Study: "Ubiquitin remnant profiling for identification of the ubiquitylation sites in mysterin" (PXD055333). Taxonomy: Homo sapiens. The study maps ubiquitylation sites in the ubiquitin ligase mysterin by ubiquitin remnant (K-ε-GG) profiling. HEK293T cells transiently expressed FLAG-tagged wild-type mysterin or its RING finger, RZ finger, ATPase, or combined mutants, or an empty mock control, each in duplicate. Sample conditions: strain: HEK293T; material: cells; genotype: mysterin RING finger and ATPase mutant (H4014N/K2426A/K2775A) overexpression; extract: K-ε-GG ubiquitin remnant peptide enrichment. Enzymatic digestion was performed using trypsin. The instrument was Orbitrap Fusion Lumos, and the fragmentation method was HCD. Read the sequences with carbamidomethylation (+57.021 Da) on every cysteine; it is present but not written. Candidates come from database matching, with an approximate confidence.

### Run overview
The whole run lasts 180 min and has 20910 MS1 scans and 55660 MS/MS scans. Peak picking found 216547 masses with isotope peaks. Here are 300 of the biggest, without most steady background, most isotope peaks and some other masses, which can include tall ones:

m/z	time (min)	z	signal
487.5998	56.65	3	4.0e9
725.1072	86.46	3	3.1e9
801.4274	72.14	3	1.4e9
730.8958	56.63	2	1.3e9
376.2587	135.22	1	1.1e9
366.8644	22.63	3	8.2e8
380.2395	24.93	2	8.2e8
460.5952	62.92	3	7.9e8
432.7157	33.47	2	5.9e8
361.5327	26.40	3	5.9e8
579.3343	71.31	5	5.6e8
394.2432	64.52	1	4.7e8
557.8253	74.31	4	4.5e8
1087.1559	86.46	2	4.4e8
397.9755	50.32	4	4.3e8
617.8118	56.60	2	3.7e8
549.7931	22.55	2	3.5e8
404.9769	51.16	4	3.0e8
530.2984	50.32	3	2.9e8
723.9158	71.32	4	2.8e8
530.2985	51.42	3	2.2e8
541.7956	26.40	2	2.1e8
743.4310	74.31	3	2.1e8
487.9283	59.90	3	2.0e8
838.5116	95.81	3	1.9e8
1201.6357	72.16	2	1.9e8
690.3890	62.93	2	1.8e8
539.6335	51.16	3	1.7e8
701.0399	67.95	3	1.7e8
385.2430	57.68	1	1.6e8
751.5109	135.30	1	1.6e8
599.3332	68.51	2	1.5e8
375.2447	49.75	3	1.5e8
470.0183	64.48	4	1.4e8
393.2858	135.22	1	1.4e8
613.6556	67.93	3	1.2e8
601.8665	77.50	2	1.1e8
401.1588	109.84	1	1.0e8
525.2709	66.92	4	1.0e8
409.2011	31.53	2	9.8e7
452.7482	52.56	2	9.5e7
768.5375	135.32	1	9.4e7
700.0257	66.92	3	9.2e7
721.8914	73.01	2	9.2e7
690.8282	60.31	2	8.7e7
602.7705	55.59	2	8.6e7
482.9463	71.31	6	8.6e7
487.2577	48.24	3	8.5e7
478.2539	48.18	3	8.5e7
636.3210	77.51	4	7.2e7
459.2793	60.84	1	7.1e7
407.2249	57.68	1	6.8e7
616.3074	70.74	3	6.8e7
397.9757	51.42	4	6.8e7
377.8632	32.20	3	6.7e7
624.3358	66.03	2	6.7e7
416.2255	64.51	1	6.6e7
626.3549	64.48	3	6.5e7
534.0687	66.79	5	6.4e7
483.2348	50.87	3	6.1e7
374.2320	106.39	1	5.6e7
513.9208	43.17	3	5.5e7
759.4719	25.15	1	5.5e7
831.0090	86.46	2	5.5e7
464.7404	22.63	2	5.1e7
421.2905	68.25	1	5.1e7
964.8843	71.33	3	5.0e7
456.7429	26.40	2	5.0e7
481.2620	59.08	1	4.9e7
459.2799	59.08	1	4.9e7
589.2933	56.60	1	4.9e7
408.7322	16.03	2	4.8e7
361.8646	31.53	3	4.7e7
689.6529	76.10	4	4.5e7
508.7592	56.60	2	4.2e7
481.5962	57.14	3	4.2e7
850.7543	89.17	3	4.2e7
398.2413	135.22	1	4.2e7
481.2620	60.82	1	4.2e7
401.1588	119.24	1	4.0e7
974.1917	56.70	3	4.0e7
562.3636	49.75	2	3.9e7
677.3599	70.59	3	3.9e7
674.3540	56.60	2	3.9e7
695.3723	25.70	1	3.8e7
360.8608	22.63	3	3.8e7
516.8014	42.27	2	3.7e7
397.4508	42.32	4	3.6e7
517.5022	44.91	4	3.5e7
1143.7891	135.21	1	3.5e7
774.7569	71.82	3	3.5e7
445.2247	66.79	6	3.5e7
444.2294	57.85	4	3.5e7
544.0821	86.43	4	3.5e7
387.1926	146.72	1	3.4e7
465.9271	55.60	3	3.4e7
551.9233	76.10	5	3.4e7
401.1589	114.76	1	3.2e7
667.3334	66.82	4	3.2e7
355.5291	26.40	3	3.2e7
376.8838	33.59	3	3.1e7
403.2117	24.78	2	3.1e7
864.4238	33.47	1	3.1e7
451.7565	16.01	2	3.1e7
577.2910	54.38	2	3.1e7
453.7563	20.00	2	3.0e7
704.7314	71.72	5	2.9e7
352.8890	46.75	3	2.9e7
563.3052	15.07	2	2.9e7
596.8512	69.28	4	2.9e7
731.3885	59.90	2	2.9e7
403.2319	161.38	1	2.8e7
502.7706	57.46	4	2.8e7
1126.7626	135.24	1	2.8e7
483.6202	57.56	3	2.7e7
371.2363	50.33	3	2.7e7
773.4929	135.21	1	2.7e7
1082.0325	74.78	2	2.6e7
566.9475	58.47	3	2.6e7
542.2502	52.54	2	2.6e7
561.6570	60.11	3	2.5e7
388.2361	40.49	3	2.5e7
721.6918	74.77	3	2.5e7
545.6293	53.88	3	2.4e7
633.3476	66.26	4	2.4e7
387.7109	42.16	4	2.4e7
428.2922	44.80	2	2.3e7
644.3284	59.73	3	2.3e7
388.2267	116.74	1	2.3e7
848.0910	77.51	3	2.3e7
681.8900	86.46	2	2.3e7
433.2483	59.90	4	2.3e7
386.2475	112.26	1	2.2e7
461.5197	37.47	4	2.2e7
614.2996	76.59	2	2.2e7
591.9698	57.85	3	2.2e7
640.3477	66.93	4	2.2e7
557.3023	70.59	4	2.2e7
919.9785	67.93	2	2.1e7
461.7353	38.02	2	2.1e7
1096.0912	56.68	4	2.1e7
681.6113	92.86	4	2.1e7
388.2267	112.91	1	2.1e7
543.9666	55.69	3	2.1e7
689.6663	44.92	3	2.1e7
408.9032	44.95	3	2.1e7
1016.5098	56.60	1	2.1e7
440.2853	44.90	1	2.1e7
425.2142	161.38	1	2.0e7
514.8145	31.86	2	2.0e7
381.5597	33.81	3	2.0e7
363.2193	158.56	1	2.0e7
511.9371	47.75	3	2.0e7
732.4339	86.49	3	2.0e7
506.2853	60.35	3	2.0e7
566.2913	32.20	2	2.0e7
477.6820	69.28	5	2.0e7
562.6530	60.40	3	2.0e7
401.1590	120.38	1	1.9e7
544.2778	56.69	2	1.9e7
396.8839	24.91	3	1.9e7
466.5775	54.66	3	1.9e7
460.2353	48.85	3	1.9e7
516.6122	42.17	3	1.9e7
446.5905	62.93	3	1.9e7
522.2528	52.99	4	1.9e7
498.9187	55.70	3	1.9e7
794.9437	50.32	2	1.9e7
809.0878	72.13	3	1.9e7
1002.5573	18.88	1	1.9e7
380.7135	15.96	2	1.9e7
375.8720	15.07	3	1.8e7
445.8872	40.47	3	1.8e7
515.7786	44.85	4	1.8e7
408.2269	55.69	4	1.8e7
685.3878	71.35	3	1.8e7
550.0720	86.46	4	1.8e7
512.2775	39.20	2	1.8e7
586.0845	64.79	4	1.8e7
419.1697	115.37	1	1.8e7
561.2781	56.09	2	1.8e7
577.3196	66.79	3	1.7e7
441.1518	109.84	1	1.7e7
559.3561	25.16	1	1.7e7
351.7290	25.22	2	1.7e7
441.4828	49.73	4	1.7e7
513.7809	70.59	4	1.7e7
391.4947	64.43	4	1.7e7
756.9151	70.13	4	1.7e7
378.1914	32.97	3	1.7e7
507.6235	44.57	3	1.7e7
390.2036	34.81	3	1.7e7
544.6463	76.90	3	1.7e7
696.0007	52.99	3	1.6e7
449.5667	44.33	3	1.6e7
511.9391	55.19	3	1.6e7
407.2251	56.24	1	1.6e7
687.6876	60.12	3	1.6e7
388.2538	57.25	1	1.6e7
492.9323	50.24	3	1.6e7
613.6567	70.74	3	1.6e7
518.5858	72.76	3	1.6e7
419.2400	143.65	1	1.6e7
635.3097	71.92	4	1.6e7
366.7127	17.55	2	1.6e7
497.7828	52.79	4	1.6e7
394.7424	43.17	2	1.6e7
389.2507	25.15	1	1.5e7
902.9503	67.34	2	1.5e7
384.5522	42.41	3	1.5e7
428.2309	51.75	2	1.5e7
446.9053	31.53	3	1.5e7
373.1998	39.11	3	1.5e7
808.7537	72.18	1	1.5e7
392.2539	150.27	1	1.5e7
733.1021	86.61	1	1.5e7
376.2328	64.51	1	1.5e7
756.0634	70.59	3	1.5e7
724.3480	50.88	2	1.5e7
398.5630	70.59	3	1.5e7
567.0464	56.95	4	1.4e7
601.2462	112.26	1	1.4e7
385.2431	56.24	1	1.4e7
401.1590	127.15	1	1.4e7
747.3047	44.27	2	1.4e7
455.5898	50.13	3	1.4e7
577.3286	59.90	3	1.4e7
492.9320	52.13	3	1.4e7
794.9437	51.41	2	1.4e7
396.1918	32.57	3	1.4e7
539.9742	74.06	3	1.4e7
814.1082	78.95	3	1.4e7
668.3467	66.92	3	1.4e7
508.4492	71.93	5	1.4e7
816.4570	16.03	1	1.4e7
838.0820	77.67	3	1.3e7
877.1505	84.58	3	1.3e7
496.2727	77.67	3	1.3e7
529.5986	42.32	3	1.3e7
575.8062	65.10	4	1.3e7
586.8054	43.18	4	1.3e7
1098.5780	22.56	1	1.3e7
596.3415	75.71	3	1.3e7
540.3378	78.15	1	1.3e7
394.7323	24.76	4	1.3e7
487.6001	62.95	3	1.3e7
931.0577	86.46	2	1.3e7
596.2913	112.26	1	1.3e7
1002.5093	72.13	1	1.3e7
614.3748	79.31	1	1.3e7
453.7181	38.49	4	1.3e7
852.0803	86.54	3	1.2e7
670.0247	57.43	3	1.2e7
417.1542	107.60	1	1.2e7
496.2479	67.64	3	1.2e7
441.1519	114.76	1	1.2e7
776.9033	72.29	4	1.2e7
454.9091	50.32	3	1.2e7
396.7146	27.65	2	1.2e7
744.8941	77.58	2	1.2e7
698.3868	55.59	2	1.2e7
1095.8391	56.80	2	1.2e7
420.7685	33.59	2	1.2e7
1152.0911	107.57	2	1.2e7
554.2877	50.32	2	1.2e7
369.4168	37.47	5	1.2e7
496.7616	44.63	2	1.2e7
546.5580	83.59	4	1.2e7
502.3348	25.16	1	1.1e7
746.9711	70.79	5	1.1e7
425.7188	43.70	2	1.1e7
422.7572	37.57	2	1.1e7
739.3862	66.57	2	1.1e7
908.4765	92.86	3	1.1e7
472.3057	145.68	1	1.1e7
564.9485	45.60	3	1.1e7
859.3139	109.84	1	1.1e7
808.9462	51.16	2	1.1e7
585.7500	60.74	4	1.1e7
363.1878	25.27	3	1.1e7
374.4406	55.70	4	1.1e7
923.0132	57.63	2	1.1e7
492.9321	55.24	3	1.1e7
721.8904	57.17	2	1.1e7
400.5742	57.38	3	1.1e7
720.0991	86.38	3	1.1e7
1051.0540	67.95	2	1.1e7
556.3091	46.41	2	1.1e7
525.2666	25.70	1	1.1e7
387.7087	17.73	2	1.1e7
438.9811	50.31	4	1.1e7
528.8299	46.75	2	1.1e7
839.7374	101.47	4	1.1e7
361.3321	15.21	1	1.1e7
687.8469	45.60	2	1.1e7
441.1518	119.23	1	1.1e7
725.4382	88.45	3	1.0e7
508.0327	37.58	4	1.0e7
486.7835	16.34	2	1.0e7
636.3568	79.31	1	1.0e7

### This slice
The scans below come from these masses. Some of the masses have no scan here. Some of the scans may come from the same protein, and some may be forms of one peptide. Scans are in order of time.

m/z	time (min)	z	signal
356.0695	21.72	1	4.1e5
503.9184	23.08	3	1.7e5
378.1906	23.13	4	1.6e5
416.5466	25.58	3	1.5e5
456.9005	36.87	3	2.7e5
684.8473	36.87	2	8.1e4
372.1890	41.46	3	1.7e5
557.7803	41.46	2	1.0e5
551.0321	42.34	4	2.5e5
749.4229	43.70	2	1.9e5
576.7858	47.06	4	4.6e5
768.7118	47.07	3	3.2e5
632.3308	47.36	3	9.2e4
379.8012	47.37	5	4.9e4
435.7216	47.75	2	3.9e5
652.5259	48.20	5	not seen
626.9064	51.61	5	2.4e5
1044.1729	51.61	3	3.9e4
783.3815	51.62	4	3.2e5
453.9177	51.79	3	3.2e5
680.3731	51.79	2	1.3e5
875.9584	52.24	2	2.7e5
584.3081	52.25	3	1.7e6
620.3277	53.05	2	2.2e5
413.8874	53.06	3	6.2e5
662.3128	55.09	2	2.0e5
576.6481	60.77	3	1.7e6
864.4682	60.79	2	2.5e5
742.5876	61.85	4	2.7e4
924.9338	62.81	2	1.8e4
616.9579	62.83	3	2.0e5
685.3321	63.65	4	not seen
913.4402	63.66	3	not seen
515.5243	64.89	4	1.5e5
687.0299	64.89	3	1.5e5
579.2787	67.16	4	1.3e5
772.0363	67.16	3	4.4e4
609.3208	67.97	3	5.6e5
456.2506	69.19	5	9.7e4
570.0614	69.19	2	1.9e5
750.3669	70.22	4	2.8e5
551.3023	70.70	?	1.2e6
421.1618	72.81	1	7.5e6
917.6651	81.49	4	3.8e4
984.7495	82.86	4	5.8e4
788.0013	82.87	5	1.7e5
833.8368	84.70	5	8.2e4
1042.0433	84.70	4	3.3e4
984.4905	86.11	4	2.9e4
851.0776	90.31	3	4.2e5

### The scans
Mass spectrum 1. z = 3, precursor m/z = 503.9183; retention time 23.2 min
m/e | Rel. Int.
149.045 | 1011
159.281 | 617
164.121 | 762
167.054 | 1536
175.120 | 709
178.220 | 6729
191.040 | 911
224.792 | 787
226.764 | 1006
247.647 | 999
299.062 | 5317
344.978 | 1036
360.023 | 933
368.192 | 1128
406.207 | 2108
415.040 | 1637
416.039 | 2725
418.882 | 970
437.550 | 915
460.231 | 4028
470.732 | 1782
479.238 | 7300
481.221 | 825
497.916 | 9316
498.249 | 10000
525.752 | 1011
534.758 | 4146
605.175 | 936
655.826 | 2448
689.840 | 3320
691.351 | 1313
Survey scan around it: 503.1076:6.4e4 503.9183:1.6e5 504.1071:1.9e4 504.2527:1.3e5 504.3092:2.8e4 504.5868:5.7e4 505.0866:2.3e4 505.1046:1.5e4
Candidate peptides:
* QAK[GG]QESTEYRR: 99%
From: Vimentin (VIM, P08670)
Peaks accounted for: [(175.120, "y1"), (247.647, "y3 2+"), (406.207, "y6 2+"), (470.732, "y7 2+"), (497.916, "prec-H2O 3+"), (498.249, "prec-NH3 3+"), (525.752, "y8-H2O 2+"), (534.758, "y8 2+"), (655.826, "y9 2+"), (691.351, "y10 2+")]

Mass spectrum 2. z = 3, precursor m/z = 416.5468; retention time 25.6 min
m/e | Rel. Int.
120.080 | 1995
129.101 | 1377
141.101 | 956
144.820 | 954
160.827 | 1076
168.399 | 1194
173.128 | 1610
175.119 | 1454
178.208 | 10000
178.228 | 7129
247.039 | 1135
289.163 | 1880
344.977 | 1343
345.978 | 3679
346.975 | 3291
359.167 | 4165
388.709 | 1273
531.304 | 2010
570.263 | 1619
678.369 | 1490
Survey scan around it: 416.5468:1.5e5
Candidate peptides:
* RSDPNFK[GG]NR: 99%
From: Mitochondrial import receptor subunit TOM20 homolog (TOMM20, Q15388)
Peaks accounted for: [(120.080, "immonium F"), (175.119, "y1"), (289.163, "y2"), (359.167, "b3"), (531.304, "y3"), (570.263, "b5"), (678.369, "y4")]

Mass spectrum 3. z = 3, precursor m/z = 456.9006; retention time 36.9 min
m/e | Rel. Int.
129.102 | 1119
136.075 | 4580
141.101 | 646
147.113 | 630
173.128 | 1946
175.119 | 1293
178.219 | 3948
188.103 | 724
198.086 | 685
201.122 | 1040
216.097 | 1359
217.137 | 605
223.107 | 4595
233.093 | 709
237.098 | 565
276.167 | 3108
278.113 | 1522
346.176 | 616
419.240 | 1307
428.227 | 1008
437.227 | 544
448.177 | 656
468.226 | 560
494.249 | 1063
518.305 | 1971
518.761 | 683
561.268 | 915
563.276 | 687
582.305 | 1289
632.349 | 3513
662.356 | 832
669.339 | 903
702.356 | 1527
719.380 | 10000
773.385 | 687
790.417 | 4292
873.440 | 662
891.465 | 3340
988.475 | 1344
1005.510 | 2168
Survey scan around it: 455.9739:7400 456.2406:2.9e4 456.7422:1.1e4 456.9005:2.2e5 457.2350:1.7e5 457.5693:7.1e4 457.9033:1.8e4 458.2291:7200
Candidate peptides:
* LSYNTASNK[GG]TR: 99%
From: Large ribosomal subunit protein eL34 (RPL34, P49207)
Peaks accounted for: [(136.075, "immonium Y"), (173.128, "a2"), (175.119, "y1"), (188.103, "NT-CO internal"), (198.086, "NT-H2O internal"), (201.122, "b2"), (216.097, "NT internal"), (276.167, "y2"), (278.113, "YN internal"), (346.176, "b3-H2O"), (437.227, "y7-H2O 2+"), (494.249, "y8-H2O 2+"), (518.305, "y3"), (561.268, "b5-H2O"), (632.349, "y4"), (702.356, "y5-NH3"), (719.380, "y5"), (773.385, "y6-NH3"), (790.417, "y6"), (891.465, "y7"), (988.475, "y8-NH3"), (1005.510, "y8")]

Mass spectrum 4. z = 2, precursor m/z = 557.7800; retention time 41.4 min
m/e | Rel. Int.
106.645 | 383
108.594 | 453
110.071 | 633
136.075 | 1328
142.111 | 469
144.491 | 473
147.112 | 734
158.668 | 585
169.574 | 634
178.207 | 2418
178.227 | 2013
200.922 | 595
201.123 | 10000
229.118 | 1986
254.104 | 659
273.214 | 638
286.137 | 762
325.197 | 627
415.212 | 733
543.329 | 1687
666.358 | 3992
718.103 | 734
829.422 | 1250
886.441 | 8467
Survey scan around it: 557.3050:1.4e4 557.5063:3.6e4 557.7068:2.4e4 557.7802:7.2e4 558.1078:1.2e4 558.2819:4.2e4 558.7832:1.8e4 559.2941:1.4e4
Candidate peptides:
* DLGYGK[GG]GYK: 90%
* DLGYGKGYK[GG]: 5%
From: ATPase WRNIP1 (WRNIP1, Q96S55)
Peaks accounted for (best match): [(136.075, "immonium Y"), (147.112, "y1"), (201.123, "a2"), (229.118, "b2"), (286.137, "b3"), (415.212, "y6 2+"), (666.358, "y5"), (829.422, "y6"), (886.441, "y7")]

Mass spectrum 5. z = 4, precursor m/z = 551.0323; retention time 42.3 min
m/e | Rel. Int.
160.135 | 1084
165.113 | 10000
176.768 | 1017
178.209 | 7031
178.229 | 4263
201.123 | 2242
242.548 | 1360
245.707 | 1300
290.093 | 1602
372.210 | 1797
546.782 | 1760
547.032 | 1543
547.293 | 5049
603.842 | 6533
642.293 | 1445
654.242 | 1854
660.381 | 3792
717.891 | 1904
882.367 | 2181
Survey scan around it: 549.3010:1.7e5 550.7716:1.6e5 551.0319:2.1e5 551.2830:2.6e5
Candidate peptides:
* DLHDANTDLIGRHPK[GG]QEK: 75%
* DLHDANTDLIGRHPKQEK[GG]: 15%
From: Monocarboxylate transporter 1 (SLC16A1, P53985)
Peaks accounted for (best match): [(201.123, "a2"), (372.210, "y5 2+"), (546.782, "prec-NH3 4+"), (547.032, "prec-NH3 4+ M+1"), (547.293, "y8 2+"), (603.842, "y9 2+"), (660.381, "y10 2+"), (717.891, "y11 2+"), (882.367, "b8")]

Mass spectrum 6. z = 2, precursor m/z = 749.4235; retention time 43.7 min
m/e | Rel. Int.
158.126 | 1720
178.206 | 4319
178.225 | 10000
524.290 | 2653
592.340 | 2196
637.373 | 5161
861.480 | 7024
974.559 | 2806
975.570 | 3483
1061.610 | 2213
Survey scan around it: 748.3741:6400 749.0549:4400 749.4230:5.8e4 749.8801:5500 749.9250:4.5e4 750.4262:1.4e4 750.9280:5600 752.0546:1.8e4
Candidate peptides:
* TTLAHIIASNSK[GG]K: 55%
* TTLAHIIASNSKK[GG]: 5%
* other: 40%
From: ATPase WRNIP1 (WRNIP1, Q96S55), if the peptide is right
Peaks accounted for (best match): [(524.290, "b5"), (637.373, "b6"), (861.480, "y7"), (974.559, "y8")]

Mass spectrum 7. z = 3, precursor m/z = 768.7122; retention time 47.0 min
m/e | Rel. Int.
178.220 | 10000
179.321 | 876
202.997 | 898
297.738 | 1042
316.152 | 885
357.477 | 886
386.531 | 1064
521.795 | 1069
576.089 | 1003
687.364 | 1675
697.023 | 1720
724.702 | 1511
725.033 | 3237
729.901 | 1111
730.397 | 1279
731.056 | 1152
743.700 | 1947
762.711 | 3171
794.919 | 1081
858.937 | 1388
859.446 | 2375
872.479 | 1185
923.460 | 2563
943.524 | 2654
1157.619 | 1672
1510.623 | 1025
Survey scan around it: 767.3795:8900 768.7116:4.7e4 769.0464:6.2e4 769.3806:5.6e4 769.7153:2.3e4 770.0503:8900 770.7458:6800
Candidate peptides:
* ESK[GG]EEETSIDVAGKPNEVTK: 90%
From: Monocarboxylate transporter 1 (SLC16A1, P53985)
Peaks accounted for: [(316.152, "SID internal"), (521.795, "y10 2+"), (687.364, "y6"), (729.901, "y14 2+"), (730.397, "y14 2+ M+1"), (762.711, "prec-H2O 3+"), (858.937, "y16 2+"), (859.446, "y16 2+ M+1"), (872.479, "y8"), (923.460, "y17 2+"), (943.524, "y9"), (1157.619, "y11")]

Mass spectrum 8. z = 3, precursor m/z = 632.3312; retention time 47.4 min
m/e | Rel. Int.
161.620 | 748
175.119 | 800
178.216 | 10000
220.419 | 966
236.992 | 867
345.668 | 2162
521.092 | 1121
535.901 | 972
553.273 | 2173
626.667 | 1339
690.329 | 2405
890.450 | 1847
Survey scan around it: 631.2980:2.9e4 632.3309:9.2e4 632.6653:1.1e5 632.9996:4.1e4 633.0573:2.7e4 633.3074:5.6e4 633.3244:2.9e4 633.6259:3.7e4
Candidate peptides:
* KDIK[GG]GSYVSIHSSGFR: 55%
* K[GG]DIKGSYVSIHSSGFR: 35%
From: ATP-dependent RNA helicase DDX39A (DDX39A, O00148)
Peaks accounted for (best match): [(175.119, "y1"), (345.668, "y6 2+"), (553.273, "y5"), (690.329, "y6"), (890.450, "y8")]

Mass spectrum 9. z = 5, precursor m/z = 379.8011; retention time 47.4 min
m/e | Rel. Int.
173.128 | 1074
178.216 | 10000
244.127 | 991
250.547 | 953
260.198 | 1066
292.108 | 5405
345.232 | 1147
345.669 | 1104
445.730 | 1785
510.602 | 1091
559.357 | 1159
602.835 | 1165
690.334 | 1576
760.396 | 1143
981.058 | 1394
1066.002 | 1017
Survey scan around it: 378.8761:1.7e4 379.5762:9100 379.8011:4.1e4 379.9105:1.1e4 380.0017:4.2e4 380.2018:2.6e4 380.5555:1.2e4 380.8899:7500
Candidate peptides:
* KDIK[GG]GSYVSIHSSGFR: 35%
* K[GG]DIKGSYVSIHSSGFR: 25%
* other: 40%
From: ATP-dependent RNA helicase DDX39A (DDX39A, O00148), if the peptide is right
Peaks accounted for (best match): [(244.127, "b2"), (345.669, "y6 2+"), (445.730, "y8 2+"), (690.334, "y6")]

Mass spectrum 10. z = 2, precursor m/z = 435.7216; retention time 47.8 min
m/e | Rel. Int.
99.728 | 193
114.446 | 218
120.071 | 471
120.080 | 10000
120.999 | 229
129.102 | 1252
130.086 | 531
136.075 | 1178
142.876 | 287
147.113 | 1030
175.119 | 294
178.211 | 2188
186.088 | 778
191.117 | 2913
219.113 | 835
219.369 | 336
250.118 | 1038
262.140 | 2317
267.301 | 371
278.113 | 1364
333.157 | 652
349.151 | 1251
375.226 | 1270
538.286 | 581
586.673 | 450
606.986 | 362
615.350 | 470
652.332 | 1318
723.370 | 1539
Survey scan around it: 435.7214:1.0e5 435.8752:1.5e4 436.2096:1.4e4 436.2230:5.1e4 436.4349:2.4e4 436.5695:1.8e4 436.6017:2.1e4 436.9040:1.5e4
Candidate peptides:
* FANYIDK: 99%
From: Vimentin (VIM, P08670)
Peaks accounted for: [(120.080, "immonium F"), (129.102, "y1-H2O"), (130.086, "y1-NH3"), (136.075, "immonium Y"), (147.113, "y1"), (186.088, "AN internal"), (191.117, "a2"), (219.113, "b2"), (250.118, "NY-CO internal"), (262.140, "y2"), (278.113, "NY internal"), (333.157, "b3"), (349.151, "ANY internal"), (375.226, "y3"), (538.286, "y4"), (652.332, "y5"), (723.370, "y6")]

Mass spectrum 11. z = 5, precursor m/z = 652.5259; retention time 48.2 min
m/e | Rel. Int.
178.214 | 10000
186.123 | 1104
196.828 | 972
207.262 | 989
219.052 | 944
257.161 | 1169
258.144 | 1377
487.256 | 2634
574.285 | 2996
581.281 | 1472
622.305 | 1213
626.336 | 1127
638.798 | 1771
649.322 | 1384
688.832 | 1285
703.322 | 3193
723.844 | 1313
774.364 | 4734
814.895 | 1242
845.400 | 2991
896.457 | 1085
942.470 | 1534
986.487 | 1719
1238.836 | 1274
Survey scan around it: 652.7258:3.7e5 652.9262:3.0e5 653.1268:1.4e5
Candidate peptides:
* KESKEEETSIDVAGKPNEVTK[GG]AAESPDQK: 85%
* other: 15%
From: Monocarboxylate transporter 1 (SLC16A1, P53985)
Peaks accounted for: [(186.123, "GK internal"), (257.161, "y2-H2O"), (258.144, "b2"), (487.256, "y4"), (574.285, "y5"), (581.281, "b10 2+"), (638.798, "b11 2+"), (703.322, "y6"), (723.844, "b13 2+"), (774.364, "y7"), (845.400, "y8"), (942.470, "y17 2+"), (986.487, "b18 2+")]

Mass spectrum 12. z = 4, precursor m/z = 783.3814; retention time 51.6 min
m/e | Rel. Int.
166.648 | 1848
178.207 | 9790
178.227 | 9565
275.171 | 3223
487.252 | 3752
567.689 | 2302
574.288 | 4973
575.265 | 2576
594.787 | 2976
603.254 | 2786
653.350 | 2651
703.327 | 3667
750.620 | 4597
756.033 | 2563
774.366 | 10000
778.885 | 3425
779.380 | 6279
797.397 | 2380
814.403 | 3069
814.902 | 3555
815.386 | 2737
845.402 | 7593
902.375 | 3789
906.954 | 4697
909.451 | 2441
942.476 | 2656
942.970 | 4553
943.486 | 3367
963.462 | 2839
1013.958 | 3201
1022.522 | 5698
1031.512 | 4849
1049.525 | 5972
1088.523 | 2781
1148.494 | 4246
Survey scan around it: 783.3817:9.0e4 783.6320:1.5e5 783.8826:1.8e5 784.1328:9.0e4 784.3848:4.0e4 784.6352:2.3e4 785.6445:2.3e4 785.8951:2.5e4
Relative to scan 11, this peptide measures about 128.10 Da lighter. Shared peaks include scan 11's y4, y5, y6, y7, y8 and y17 2+.
Candidate peptides:
* ESKEEETSIDVAGKPNEVTK[GG]AAESPDQK: 85%
* other: 15%
From: Monocarboxylate transporter 1 (SLC16A1, P53985)
Peaks accounted for: [(275.171, "y2"), (487.252, "y4"), (574.288, "y5"), (575.265, "a5"), (594.787, "y10 2+"), (603.254, "b5"), (703.327, "y6"), (774.366, "y7"), (778.885, "prec-H2O 4+"), (814.403, "y14 2+"), (814.902, "y14 2+ M+1"), (845.402, "y8"), (902.375, "b8-H2O"), (906.954, "y16 2+"), (942.476, "y17 2+"), (942.970, "y17 2+ M+1"), (963.462, "b18-NH3 2+"), (1049.525, "y19 2+"), (1148.494, "b10")]

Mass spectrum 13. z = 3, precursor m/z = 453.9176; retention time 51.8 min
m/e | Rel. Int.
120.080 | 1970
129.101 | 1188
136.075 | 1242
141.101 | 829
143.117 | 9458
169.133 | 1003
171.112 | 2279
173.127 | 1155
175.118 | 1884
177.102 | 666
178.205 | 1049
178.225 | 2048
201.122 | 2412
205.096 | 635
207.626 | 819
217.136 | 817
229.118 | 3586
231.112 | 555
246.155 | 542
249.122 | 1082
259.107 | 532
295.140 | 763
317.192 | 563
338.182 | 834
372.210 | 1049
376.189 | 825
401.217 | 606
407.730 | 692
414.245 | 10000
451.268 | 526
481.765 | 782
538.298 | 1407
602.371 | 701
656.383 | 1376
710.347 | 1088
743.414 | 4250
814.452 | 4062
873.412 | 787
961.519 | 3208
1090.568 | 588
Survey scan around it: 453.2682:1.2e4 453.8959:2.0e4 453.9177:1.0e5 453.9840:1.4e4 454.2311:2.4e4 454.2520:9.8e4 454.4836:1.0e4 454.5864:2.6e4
Candidate peptides:
* GIVEFASK[GG]PAAR: 99%
From: Splicing factor, proline- and glutamine-rich (SFPQ, P23246)
Peaks accounted for: [(120.080, "immonium F"), (143.117, "a2"), (171.112, "b2"), (175.118, "y1"), (201.122, "VE-CO internal"), (207.626, "y4 2+"), (229.118, "VE internal"), (246.155, "y2"), (317.192, "y3"), (372.210, "y6 2+"), (376.189, "VEF internal"), (401.217, "ASK[GG] internal"), (407.730, "y7 2+"), (414.245, "y4"), (656.383, "y5"), (743.414, "y6"), (814.452, "y7"), (961.519, "y8"), (1090.568, "y9")]

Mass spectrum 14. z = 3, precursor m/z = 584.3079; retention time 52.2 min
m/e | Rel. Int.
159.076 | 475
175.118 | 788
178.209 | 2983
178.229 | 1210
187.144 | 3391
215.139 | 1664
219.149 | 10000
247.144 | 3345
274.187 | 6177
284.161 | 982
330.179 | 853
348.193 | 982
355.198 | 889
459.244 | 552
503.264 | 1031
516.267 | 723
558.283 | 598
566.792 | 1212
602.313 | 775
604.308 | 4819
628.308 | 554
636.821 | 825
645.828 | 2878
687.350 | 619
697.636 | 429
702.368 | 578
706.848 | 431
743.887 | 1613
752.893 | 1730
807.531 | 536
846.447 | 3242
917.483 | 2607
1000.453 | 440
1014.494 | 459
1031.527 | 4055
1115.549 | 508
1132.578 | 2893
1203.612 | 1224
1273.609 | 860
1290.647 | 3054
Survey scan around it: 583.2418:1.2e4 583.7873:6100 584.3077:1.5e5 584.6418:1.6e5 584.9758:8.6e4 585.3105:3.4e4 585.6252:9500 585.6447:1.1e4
Candidate peptides:
* FVTLSATNAK[GG]TNDVR: 99%
From: ATPase WRNIP1 (WRNIP1, Q96S55)
Peaks accounted for: [(159.076, "SA internal"), (175.118, "y1"), (187.144, "TL-CO internal"), (215.139, "TL internal"), (219.149, "a2"), (247.144, "b2"), (274.187, "y2"), (330.179, "b3-H2O"), (348.193, "b3"), (459.244, "y7 2+"), (503.264, "y4"), (516.267, "y8 2+"), (558.283, "y9-NH3 2+"), (566.792, "y9 2+"), (602.313, "y10 2+"), (604.308, "y5"), (636.821, "y11-H2O 2+"), (645.828, "y11 2+"), (702.368, "y12 2+"), (743.887, "y13-H2O 2+"), (752.893, "y13 2+"), (846.447, "y6"), (917.483, "y7"), (1014.494, "y8-NH3"), (1031.527, "y8"), (1115.549, "y9-NH3"), (1132.578, "y9"), (1203.612, "y10"), (1273.609, "y11-NH3"), (1290.647, "y11")]

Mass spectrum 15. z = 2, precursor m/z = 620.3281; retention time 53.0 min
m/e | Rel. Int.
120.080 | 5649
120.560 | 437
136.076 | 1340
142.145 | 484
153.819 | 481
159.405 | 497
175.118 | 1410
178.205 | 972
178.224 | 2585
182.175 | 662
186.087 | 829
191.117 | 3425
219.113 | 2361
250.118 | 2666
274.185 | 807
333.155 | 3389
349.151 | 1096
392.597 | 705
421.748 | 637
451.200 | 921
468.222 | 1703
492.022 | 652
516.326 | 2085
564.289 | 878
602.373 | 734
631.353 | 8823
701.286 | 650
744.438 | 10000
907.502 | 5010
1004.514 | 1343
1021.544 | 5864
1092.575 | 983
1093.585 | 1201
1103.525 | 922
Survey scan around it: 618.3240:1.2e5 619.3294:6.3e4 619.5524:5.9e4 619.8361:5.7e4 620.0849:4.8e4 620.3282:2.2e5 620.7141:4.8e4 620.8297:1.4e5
Relative to scan 10, this peptide measures about 369.21 Da heavier. Recurring here: that scan's b2 and b3. Shifted by that mass: scan 10's y1 to 516.326 (y3 here), y2 to 631.353 (y4 here), y3 to 744.438 (y5 here), y4 to 907.502 (y6 here), y5 to 1021.544 (y7 here).
Candidate peptides:
* FANYIDK[GG]VR: 99%
From: Vimentin (VIM, P08670)
Peaks accounted for: [(120.080, "immonium F"), (136.076, "immonium Y"), (175.118, "y1"), (186.087, "AN internal"), (191.117, "a2"), (219.113, "b2"), (274.185, "y2"), (333.155, "b3"), (349.151, "ANY internal"), (516.326, "y3"), (631.353, "y4"), (744.438, "y5"), (907.502, "y6"), (1004.514, "y7-NH3"), (1021.544, "y7"), (1092.575, "y8"), (1093.585, "y8 M+1")]

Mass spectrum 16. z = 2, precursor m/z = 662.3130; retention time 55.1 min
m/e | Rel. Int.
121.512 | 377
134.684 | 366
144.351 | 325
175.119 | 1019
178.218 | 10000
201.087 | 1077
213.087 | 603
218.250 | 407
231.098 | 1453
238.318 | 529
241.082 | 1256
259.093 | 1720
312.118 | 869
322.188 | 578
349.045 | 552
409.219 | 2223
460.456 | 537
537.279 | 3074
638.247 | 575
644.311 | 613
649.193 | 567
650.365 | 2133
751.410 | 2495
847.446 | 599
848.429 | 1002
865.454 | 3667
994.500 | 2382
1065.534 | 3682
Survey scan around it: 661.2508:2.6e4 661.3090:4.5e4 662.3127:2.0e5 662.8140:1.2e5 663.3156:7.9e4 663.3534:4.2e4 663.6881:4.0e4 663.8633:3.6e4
Candidate peptides:
* EEAENTLQSFR: 99%
From: Vimentin (VIM, P08670)
Peaks accounted for: [(175.119, "y1"), (201.087, "EA internal"), (231.098, "a2"), (241.082, "b2-H2O"), (259.093, "b2"), (312.118, "b3-H2O"), (322.188, "y2"), (409.219, "y3"), (537.279, "y4"), (650.365, "y5"), (751.410, "y6"), (847.446, "y7-H2O"), (848.429, "y7-NH3"), (865.454, "y7"), (994.500, "y8"), (1065.534, "y9")]

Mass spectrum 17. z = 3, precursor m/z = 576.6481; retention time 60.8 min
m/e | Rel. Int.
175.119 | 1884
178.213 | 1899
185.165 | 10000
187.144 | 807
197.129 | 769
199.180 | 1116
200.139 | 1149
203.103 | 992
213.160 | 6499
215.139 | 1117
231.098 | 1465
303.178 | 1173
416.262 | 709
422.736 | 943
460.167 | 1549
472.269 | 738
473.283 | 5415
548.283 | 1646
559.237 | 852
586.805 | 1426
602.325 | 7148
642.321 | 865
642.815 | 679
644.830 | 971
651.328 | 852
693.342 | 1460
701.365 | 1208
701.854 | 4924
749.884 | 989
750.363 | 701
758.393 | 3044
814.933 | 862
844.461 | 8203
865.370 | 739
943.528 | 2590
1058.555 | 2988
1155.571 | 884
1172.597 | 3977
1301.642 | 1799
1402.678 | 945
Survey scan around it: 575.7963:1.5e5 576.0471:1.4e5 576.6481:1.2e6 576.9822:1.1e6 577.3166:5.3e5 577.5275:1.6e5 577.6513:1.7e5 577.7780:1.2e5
Candidate peptides:
* VLITENDVK[GG]EGLQR: 99%
From: ATPase WRNIP1 (WRNIP1, Q96S55)
Peaks accounted for: [(175.119, "y1"), (185.165, "a2"), (187.144, "IT-CO internal"), (197.129, "IT-H2O internal"), (203.103, "TE-CO internal"), (213.160, "b2"), (215.139, "IT internal"), (231.098, "TE internal"), (303.178, "y2"), (416.262, "y3"), (422.736, "y6 2+"), (460.167, "TEND internal"), (472.269, "y7 2+"), (473.283, "y4"), (586.805, "y9 2+"), (602.325, "y5"), (642.321, "y10-H2O 2+"), (642.815, "y10-NH3 2+"), (651.328, "y10 2+"), (693.342, "y11-NH3 2+"), (701.854, "y11 2+"), (749.884, "y12-NH3 2+"), (758.393, "y12 2+"), (814.933, "y13 2+"), (844.461, "y6"), (943.528, "y7"), (1058.555, "y8"), (1155.571, "y9-NH3"), (1172.597, "y9"), (1301.642, "y10"), (1402.678, "y11")]

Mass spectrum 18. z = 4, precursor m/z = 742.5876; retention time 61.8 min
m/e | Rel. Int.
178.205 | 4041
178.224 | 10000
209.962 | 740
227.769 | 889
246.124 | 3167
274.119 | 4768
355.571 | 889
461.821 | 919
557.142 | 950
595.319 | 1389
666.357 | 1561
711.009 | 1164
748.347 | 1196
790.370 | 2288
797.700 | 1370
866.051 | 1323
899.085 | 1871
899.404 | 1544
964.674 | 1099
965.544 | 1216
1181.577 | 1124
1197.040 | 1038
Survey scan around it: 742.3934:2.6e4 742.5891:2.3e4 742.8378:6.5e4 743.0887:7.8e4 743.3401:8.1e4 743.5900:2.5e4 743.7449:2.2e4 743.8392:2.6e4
Candidate peptides:
* SWVGFSGGQHHTVCMDSEGK[GG]AYSLGR: 60%
* other: 40%
From: Regulator of chromosome condensation (RCC1, P18754), if the peptide is right
Peaks accounted for: [(246.124, "a2"), (274.119, "b2"), (595.319, "y5"), (666.357, "y6")]

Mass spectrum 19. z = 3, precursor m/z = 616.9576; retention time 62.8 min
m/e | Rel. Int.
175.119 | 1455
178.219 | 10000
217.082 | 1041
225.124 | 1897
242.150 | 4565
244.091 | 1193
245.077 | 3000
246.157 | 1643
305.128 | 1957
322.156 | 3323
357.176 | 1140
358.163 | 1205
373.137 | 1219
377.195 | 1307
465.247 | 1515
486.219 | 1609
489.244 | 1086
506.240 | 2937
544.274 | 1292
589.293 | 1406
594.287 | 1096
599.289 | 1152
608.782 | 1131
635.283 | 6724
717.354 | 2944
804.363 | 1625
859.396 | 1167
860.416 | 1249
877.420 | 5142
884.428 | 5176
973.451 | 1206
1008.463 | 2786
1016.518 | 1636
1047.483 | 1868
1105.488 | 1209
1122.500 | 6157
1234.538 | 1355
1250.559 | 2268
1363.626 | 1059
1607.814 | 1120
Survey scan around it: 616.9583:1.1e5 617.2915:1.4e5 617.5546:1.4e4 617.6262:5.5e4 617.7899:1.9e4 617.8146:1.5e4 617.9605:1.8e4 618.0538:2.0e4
Candidate peptides:
* LQDEIQNMK[GG]EEMAR: 99%
From: Vimentin (VIM, P08670)
Peaks accounted for: [(175.119, "y1"), (217.082, "DE-CO internal"), (225.124, "b2-NH3"), (242.150, "b2"), (244.091, "QD internal"), (245.077, "DE internal"), (246.157, "y2"), (357.176, "b3"), (358.163, "DEI internal"), (373.137, "QDE internal"), (377.195, "y3"), (486.219, "b4"), (506.240, "y4"), (599.289, "b9-NH3 2+"), (635.283, "y5"), (804.363, "y12 2+"), (859.396, "y6-H2O"), (877.420, "y6"), (1008.463, "y7"), (1105.488, "y8-NH3"), (1122.500, "y8"), (1250.559, "y9"), (1363.626, "y10")]

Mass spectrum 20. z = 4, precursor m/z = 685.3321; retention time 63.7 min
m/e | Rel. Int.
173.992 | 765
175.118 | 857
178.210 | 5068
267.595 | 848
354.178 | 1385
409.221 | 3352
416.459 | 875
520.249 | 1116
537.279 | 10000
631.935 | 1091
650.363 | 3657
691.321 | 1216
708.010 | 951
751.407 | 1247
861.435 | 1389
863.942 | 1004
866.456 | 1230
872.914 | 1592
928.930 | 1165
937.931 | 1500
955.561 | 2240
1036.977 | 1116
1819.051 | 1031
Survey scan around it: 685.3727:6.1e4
Relative to scan 16, this peptide measures about 1414.69 Da heavier. Recurring here: that scan's y1, y3, y4, y5 and y6.
Candidate peptides:
* EK[GG]LQEEM[Oxidation]LQREEAENTLQSFR: 90%
From: Vimentin (VIM, P08670)
Peaks accounted for: [(175.118, "y1"), (354.178, "b2-H2O"), (409.221, "y3"), (520.249, "y4-NH3"), (537.279, "y4"), (650.363, "y5"), (751.407, "y6"), (872.914, "b13 2+"), (928.930, "b14-NH3 2+")]

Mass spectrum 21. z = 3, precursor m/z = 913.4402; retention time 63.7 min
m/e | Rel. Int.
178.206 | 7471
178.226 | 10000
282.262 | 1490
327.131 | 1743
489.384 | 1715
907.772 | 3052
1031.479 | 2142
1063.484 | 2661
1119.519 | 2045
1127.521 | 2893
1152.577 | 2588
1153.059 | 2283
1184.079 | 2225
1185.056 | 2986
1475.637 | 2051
Candidate peptides:
* EK[GG]LQEEM[Oxidation]LQREEAENTLQSFR: 60%
* other: 40%
From: Vimentin (VIM, P08670), if the peptide is right
Peaks accounted for: [(907.772, "prec-NH3 3+"), (1063.484, "y17 2+"), (1127.521, "y18 2+"), (1184.079, "y19 2+")]

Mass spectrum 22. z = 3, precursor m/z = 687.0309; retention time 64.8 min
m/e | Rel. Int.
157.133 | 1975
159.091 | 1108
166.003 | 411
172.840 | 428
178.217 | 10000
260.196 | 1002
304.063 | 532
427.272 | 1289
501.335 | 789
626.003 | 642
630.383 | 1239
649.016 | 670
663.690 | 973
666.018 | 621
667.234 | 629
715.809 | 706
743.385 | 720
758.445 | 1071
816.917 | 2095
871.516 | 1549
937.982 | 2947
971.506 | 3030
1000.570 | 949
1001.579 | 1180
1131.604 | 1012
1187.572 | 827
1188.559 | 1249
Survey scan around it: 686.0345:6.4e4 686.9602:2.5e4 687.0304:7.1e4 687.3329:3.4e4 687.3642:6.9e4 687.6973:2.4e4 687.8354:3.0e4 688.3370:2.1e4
Candidate peptides:
* ALK[GG]DEEKMELQEIQLK: 95%
From: Isoform 2 of Tropomyosin alpha-3 chain (TPM3, P06753-2) (or a close relative)
Peaks accounted for: [(157.133, "a2"), (260.196, "y2"), (427.272, "b3"), (501.335, "y4"), (630.383, "y5"), (758.445, "y6"), (816.917, "y13 2+"), (871.516, "y7"), (937.982, "y14 2+"), (1000.570, "y8"), (1001.579, "y8 M+1"), (1131.604, "y9"), (1188.559, "b9")]

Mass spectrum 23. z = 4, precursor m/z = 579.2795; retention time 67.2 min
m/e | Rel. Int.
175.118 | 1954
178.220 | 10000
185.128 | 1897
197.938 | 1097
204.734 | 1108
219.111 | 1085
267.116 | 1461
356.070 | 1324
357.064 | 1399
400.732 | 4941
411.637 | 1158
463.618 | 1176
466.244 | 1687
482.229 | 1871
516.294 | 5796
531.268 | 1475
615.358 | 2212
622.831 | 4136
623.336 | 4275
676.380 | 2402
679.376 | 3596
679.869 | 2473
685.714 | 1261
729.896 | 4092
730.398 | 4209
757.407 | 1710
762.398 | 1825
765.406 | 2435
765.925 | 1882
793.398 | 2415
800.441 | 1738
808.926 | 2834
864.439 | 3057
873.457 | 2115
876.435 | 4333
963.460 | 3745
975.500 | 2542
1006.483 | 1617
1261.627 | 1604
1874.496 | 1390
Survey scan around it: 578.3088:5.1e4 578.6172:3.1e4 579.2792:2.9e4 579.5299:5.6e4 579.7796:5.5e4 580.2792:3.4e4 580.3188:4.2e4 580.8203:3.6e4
Candidate peptides:
* QCMMFSATLSK[GG]DIRPVCR: 90%
From: ATP-dependent RNA helicase DDX39A (DDX39A, O00148)
Peaks accounted for: [(175.118, "y1"), (400.732, "y6 2+"), (531.268, "y4"), (622.831, "y9 2+"), (623.336, "y9 2+ M+1"), (679.376, "y10 2+"), (729.896, "y11 2+"), (730.398, "y11 2+ M+1"), (765.406, "y12 2+"), (800.441, "y6"), (808.926, "y13 2+"), (873.457, "y14-H2O 2+")]

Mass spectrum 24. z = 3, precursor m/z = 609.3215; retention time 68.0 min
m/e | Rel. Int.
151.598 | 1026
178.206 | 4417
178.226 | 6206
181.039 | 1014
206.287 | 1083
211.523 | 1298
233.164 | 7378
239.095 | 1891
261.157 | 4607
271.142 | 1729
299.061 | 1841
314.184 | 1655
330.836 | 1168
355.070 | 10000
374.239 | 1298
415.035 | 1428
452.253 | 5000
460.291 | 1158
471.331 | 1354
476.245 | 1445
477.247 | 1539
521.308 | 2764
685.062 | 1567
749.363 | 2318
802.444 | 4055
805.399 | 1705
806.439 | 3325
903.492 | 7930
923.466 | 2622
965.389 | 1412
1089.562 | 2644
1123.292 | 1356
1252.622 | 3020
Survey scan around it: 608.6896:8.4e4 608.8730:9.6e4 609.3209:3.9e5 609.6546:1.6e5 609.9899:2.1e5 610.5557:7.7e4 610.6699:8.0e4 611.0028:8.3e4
Candidate peptides:
* LFAK[GG]YGEPGEVFINK: 99%
From: Splicing factor, proline- and glutamine-rich (SFPQ, P23246)
Peaks accounted for: [(233.164, "a2"), (261.157, "b2"), (314.184, "b3-H2O"), (374.239, "y3"), (452.253, "y8 2+"), (477.247, "AK[GG]Y internal"), (521.308, "y4"), (806.439, "y7"), (903.492, "y8"), (923.466, "b7"), (1089.562, "y10"), (1252.622, "y11")]

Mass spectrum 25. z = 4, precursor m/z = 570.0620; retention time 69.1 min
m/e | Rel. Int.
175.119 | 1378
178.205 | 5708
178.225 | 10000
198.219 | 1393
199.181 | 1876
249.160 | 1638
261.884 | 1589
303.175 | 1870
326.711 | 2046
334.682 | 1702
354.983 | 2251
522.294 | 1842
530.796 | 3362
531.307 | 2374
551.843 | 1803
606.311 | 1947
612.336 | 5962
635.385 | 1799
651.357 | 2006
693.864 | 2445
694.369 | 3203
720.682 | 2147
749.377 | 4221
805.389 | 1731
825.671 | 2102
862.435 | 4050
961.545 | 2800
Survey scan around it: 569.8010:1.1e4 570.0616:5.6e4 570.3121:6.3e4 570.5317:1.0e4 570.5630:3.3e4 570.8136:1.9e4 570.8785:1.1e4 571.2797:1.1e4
Candidate peptides:
* LTLHGLQQYYVK[GG]LKDSEK: 80%
* LTLHGLQQYYVKLKDSEK[GG]: 5%
* LTLHGLQQYYVKLK[GG]DSEK: 5%
From: ATP-dependent RNA helicase DDX39A (DDX39A, O00148)
Peaks accounted for (best match): [(522.294, "b5"), (530.796, "y8 2+"), (606.311, "y5"), (612.336, "y9 2+"), (635.385, "b6"), (693.864, "y10 2+"), (694.369, "y10 2+ M+1"), (749.377, "y11-NH3 2+"), (961.545, "y7")]

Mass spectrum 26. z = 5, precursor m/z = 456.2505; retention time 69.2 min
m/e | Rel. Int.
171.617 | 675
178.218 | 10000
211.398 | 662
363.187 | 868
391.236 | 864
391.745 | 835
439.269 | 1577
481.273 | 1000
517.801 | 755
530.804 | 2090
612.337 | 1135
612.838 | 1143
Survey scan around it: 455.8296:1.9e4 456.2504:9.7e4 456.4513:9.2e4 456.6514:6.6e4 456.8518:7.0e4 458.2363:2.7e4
Candidate peptides:
* LTLHGLQQYYVK[GG]LKDSEK: 40%
* LTLHGLQQYYVKLK[GG]DSEK: 20%
* other: 40%
From: ATP-dependent RNA helicase DDX39A (DDX39A, O00148), if the peptide is right
Peaks accounted for (best match): [(363.187, "y3"), (481.273, "y7 2+"), (530.804, "y8 2+"), (612.337, "y9 2+"), (612.838, "y9 2+ M+1")]

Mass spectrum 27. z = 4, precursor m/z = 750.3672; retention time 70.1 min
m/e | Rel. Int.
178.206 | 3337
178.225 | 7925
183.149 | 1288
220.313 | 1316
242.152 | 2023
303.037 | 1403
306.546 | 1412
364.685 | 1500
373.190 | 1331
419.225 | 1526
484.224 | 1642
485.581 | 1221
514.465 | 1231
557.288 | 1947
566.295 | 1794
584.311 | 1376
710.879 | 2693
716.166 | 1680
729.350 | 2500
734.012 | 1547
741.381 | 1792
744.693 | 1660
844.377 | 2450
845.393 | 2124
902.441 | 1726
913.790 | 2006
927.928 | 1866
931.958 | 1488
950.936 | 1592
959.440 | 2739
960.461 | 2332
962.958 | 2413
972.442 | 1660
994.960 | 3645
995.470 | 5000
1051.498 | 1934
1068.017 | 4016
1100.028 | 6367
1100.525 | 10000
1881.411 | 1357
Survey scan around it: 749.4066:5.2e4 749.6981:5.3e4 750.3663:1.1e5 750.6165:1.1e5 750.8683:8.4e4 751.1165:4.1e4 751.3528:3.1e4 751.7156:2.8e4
Candidate peptides:
* QMLQGK[GG]PLADTM[Oxidation]RPDTLQDYFGQSK: 90%
From: ATPase WRNIP1 (WRNIP1, Q96S55)
Peaks accounted for: [(373.190, "b3"), (419.225, "y4"), (484.224, "b4-NH3"), (566.295, "y5"), (729.350, "y6"), (844.377, "y7"), (913.790, "y23 3+"), (950.936, "y16-NH3 2+"), (959.440, "y16 2+"), (962.958, "y17-CH4SO 2+"), (972.442, "y8"), (994.960, "y17 2+"), (995.470, "y17 2+ M+1"), (1051.498, "y18 2+"), (1100.028, "y19 2+"), (1100.525, "y19 2+ M+1")]

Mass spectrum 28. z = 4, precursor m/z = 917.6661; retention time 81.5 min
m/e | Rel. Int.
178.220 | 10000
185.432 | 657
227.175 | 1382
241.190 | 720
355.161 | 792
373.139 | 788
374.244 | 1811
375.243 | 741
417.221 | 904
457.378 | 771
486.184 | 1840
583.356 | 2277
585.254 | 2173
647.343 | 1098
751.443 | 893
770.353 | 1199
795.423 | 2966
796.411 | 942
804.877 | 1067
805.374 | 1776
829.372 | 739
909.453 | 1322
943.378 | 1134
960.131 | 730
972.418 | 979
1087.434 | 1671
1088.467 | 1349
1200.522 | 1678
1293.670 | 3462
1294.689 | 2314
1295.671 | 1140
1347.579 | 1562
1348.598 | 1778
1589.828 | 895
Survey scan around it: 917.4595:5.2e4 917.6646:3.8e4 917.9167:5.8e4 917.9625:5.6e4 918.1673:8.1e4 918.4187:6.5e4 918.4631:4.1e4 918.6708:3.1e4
Candidate peptides:
* [Acetyl]-AEQDVENDLLDYDEEEEPQAPQESTPAPPK[GG]K: 55%
* [Acetyl]-AEQDVENDLLDYDEEEEPQAPQESTPAPPKK[GG]: 5%
* other: 40%
From: ATP-dependent RNA helicase DDX39A (DDX39A, O00148), if the peptide is right
Peaks accounted for (best match): [(355.161, "EPQ internal"), (486.184, "b4"), (583.356, "y4"), (585.254, "b5"), (647.343, "y11 2+"), (751.443, "y6"), (795.423, "y14 2+"), (943.378, "b8"), (1293.670, "y11"), (1589.828, "y14")]
Further peaks fit a co-eluting peptide: ILFIFIDSDHTDNQR (2+, m/z 917.46): b2 227.175, b3 374.244, y3 417.221, y6 770.353, y8 972.418, y9 1087.434, y10 1200.522

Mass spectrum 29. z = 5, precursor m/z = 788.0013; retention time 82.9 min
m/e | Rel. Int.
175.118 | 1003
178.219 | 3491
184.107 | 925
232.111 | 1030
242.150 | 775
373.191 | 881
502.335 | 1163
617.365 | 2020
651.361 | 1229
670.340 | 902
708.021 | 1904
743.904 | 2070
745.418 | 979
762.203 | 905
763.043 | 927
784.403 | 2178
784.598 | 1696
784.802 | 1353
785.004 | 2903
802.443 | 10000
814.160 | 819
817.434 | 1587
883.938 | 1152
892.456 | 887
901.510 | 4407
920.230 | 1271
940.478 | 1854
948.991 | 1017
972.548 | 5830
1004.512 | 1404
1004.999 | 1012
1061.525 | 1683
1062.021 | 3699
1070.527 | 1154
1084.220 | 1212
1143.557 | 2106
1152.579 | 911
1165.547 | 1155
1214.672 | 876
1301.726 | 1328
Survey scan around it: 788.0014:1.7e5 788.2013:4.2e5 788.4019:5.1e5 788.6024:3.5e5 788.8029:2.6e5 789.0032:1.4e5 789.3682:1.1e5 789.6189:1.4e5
Candidate peptides:
* QMLQGKPLADTMRPDTLQDYFGQSK[GG]AVGQDTLLR: 99%
From: ATPase WRNIP1 (WRNIP1, Q96S55)
Peaks accounted for: [(175.118, "y1"), (232.111, "a2"), (242.150, "LQ internal"), (373.191, "b3"), (502.335, "y4"), (617.365, "y5"), (651.361, "y11 2+"), (743.904, "y13 2+"), (745.418, "y6"), (784.403, "b14 2+"), (784.598, "prec-NH3 5+"), (784.802, "prec-NH3 5+ M+1"), (785.004, "prec-NH3 5+ M+2"), (802.443, "y7"), (817.434, "y14 2+"), (883.938, "b16-NH3 2+"), (892.456, "b16 2+"), (901.510, "y8"), (940.478, "b17-NH3 2+"), (948.991, "b17 2+"), (972.548, "y9"), (1004.512, "b18-NH3 2+"), (1061.525, "b19-H2O 2+"), (1062.021, "b19-NH3 2+"), (1070.527, "b19 2+"), (1084.220, "y28 3+"), (1143.557, "b20-NH3 2+"), (1214.672, "y10"), (1301.726, "y11")]

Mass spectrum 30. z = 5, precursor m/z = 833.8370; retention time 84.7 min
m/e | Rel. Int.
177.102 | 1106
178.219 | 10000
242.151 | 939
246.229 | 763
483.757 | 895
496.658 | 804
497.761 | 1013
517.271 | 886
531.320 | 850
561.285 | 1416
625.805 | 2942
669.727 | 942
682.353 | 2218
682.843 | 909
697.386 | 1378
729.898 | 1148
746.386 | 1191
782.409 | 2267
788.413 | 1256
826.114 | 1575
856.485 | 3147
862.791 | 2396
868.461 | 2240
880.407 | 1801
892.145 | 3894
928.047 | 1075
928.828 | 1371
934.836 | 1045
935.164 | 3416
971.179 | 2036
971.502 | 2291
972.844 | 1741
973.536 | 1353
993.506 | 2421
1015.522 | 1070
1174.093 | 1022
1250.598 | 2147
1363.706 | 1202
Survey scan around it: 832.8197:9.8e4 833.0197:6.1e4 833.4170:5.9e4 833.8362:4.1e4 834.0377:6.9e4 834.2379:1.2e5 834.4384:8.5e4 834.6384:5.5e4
Candidate peptides:
* K[GG]LHEEEIQELQAQIQEQHVQIDVDVSKPDLTAALR: 90%
From: Vimentin (VIM, P08670)
Peaks accounted for: [(531.320, "y5"), (561.285, "b8 2+"), (625.805, "b9 2+"), (682.353, "b10 2+"), (746.386, "b11 2+"), (856.485, "y8"), (868.461, "y23 3+"), (880.407, "b6"), (892.145, "y24 3+"), (934.836, "y25 3+"), (993.506, "b7"), (1015.522, "y27 3+"), (1250.598, "b9"), (1363.706, "b10")]

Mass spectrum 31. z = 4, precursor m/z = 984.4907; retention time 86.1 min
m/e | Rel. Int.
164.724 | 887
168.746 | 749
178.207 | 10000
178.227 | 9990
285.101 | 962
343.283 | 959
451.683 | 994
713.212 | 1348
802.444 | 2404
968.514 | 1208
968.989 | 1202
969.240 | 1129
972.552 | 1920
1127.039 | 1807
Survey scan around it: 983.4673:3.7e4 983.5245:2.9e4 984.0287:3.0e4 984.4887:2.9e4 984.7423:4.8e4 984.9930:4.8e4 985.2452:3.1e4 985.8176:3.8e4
Candidate peptides:
* [Gln->pyro-Glu]-QM[Oxidation]LQGK[GG]PLADTMRPDTLQDYFGQSKAVGQDTLLR: 25%
* [Gln->pyro-Glu]-QMLQGK[GG]PLADTM[Oxidation]RPDTLQDYFGQSKAVGQDTLLR: 25%
* [Gln->pyro-Glu]-QM[Oxidation]LQGKPLADTMRPDTLQDYFGQSK[GG]AVGQDTLLR: 10%
* other: 40%
From: ATPase WRNIP1 (WRNIP1, Q96S55), if the peptide is right
Peaks accounted for (best match): [(802.444, "y7"), (972.552, "y9"), (1127.039, "b19 2+")]

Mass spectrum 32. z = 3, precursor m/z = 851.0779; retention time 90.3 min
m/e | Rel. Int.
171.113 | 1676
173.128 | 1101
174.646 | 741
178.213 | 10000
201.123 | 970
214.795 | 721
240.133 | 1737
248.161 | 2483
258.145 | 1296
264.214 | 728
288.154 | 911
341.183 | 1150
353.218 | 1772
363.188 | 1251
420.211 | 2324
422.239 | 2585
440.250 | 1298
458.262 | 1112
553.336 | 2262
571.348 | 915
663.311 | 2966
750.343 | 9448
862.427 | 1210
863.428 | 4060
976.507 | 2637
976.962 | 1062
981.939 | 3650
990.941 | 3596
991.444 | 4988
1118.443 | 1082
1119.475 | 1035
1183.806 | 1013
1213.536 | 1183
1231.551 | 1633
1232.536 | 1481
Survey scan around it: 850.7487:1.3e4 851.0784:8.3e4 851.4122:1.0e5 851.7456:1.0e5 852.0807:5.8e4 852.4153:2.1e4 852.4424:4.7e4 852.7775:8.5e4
Candidate peptides: unassigned

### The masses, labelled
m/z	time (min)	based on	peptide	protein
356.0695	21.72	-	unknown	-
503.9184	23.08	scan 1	QAK[GG]QESTEYRR	VIM
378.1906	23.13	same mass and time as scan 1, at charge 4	QAK[GG]QESTEYRR	VIM
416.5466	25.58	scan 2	RSDPNFK[GG]NR	TOMM20
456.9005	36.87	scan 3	LSYNTASNK[GG]TR	RPL34
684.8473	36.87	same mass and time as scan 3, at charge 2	LSYNTASNK[GG]TR	RPL34
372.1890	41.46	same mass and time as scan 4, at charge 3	DLGYGK[GG]GYK (site uncertain)	WRNIP1
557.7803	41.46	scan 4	DLGYGK[GG]GYK (site uncertain)	WRNIP1
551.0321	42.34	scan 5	DLHDANTDLIGRHPK[GG]QEK (site uncertain)	SLC16A1
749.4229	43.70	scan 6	TTLAHIIASNSK[GG]K (uncertain)	WRNIP1, if the peptide is right
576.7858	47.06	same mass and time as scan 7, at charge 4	ESK[GG]EEETSIDVAGKPNEVTK	SLC16A1
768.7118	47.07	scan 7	ESK[GG]EEETSIDVAGKPNEVTK	SLC16A1
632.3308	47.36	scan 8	KDIK[GG]GSYVSIHSSGFR (site uncertain)	DDX39A
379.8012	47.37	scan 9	KDIK[GG]GSYVSIHSSGFR (only a guess)	DDX39A, if the peptide is right
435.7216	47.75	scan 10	FANYIDK	VIM
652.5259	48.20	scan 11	KESKEEETSIDVAGKPNEVTK[GG]AAESPDQK	SLC16A1
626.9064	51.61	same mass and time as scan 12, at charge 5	ESKEEETSIDVAGKPNEVTK[GG]AAESPDQK	SLC16A1
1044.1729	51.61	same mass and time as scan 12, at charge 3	ESKEEETSIDVAGKPNEVTK[GG]AAESPDQK	SLC16A1
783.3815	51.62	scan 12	ESKEEETSIDVAGKPNEVTK[GG]AAESPDQK	SLC16A1
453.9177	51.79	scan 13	GIVEFASK[GG]PAAR	SFPQ
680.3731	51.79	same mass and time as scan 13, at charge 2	GIVEFASK[GG]PAAR	SFPQ
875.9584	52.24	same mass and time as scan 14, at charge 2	FVTLSATNAK[GG]TNDVR	WRNIP1
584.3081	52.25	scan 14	FVTLSATNAK[GG]TNDVR	WRNIP1
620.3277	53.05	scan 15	FANYIDK[GG]VR	VIM
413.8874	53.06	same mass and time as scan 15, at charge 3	FANYIDK[GG]VR	VIM
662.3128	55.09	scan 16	EEAENTLQSFR	VIM
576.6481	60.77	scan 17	VLITENDVK[GG]EGLQR	WRNIP1
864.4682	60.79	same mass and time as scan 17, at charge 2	VLITENDVK[GG]EGLQR	WRNIP1
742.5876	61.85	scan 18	SWVGFSGGQHHTVCMDSEGK[GG]AYSLGR (uncertain)	RCC1, if the peptide is right
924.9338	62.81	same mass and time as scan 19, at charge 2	LQDEIQNMK[GG]EEMAR	VIM
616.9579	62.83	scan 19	LQDEIQNMK[GG]EEMAR	VIM
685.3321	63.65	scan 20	EK[GG]LQEEM[Oxidation]LQREEAENTLQSFR	VIM
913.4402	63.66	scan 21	EK[GG]LQEEM[Oxidation]LQREEAENTLQSFR (uncertain)	VIM, if the peptide is right
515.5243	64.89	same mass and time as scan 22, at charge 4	ALK[GG]DEEKMELQEIQLK	TPM3 (or a close relative)
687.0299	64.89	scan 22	ALK[GG]DEEKMELQEIQLK	TPM3 (or a close relative)
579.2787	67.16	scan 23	QCMMFSATLSK[GG]DIRPVCR	DDX39A
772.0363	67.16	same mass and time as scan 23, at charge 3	QCMMFSATLSK[GG]DIRPVCR	DDX39A
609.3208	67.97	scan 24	LFAK[GG]YGEPGEVFINK	SFPQ
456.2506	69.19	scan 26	LTLHGLQQYYVK[GG]LKDSEK (only a guess)	DDX39A, if the peptide is right
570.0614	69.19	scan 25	LTLHGLQQYYVK[GG]LKDSEK (site uncertain)	DDX39A
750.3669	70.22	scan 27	QMLQGK[GG]PLADTM[Oxidation]RPDTLQDYFGQSK	WRNIP1
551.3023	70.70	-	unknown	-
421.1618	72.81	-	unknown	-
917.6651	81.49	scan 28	[Acetyl]-AEQDVENDLLDYDEEEEPQAPQESTPAPPK[GG]K (uncertain)	DDX39A, if the peptide is right
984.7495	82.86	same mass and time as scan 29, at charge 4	QMLQGKPLADTMRPDTLQDYFGQSK[GG]AVGQDTLLR	WRNIP1
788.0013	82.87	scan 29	QMLQGKPLADTMRPDTLQDYFGQSK[GG]AVGQDTLLR	WRNIP1
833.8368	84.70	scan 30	K[GG]LHEEEIQELQAQIQEQHVQIDVDVSKPDLTAALR	VIM
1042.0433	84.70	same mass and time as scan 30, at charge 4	K[GG]LHEEEIQELQAQIQEQHVQIDVDVSKPDLTAALR	VIM
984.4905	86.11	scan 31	[Gln->pyro-Glu]-QM[Oxidation]LQGK[GG]PLADTMRPDTLQDYFGQSKAVGQDTLLR (only a guess)	WRNIP1, if the peptide is right
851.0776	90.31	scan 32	unknown	-

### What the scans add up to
- Scans 1, 10, 15, 16, 19, 20 and 30: 7 peptides of Vimentin (VIM, P08670). These scans cover residues 114-122, 187-207, 236-270, 311-321 and 365-378 of its 466 residues. Scan 21 may belong here too.
- Scans 4, 14, 17, 27 and 29: 5 peptides of ATPase WRNIP1 (WRNIP1, Q96S55). These scans cover residues 220-253, 292-306, 474-487 and 628-636 of its 665 residues. Scans 6 and 31 may belong here too.
- Scans 5, 7, 11 and 12: 4 peptides of Monocarboxylate transporter 1 (SLC16A1, P53985). These scans cover residues 225-242 and 459-487 of its 500 residues.
- Scans 8, 23 and 25: 3 peptides of ATP-dependent RNA helicase DDX39A (DDX39A, O00148). These scans cover residues 32-47, 222-239 and 256-273 of its 427 residues. Scans 9, 26 and 28 may belong here too.
- Scans 13 and 24: 2 peptides of Splicing factor, proline- and glutamine-rich (SFPQ, P23246). These scans cover residues 316-330 and 414-425 of its 707 residues.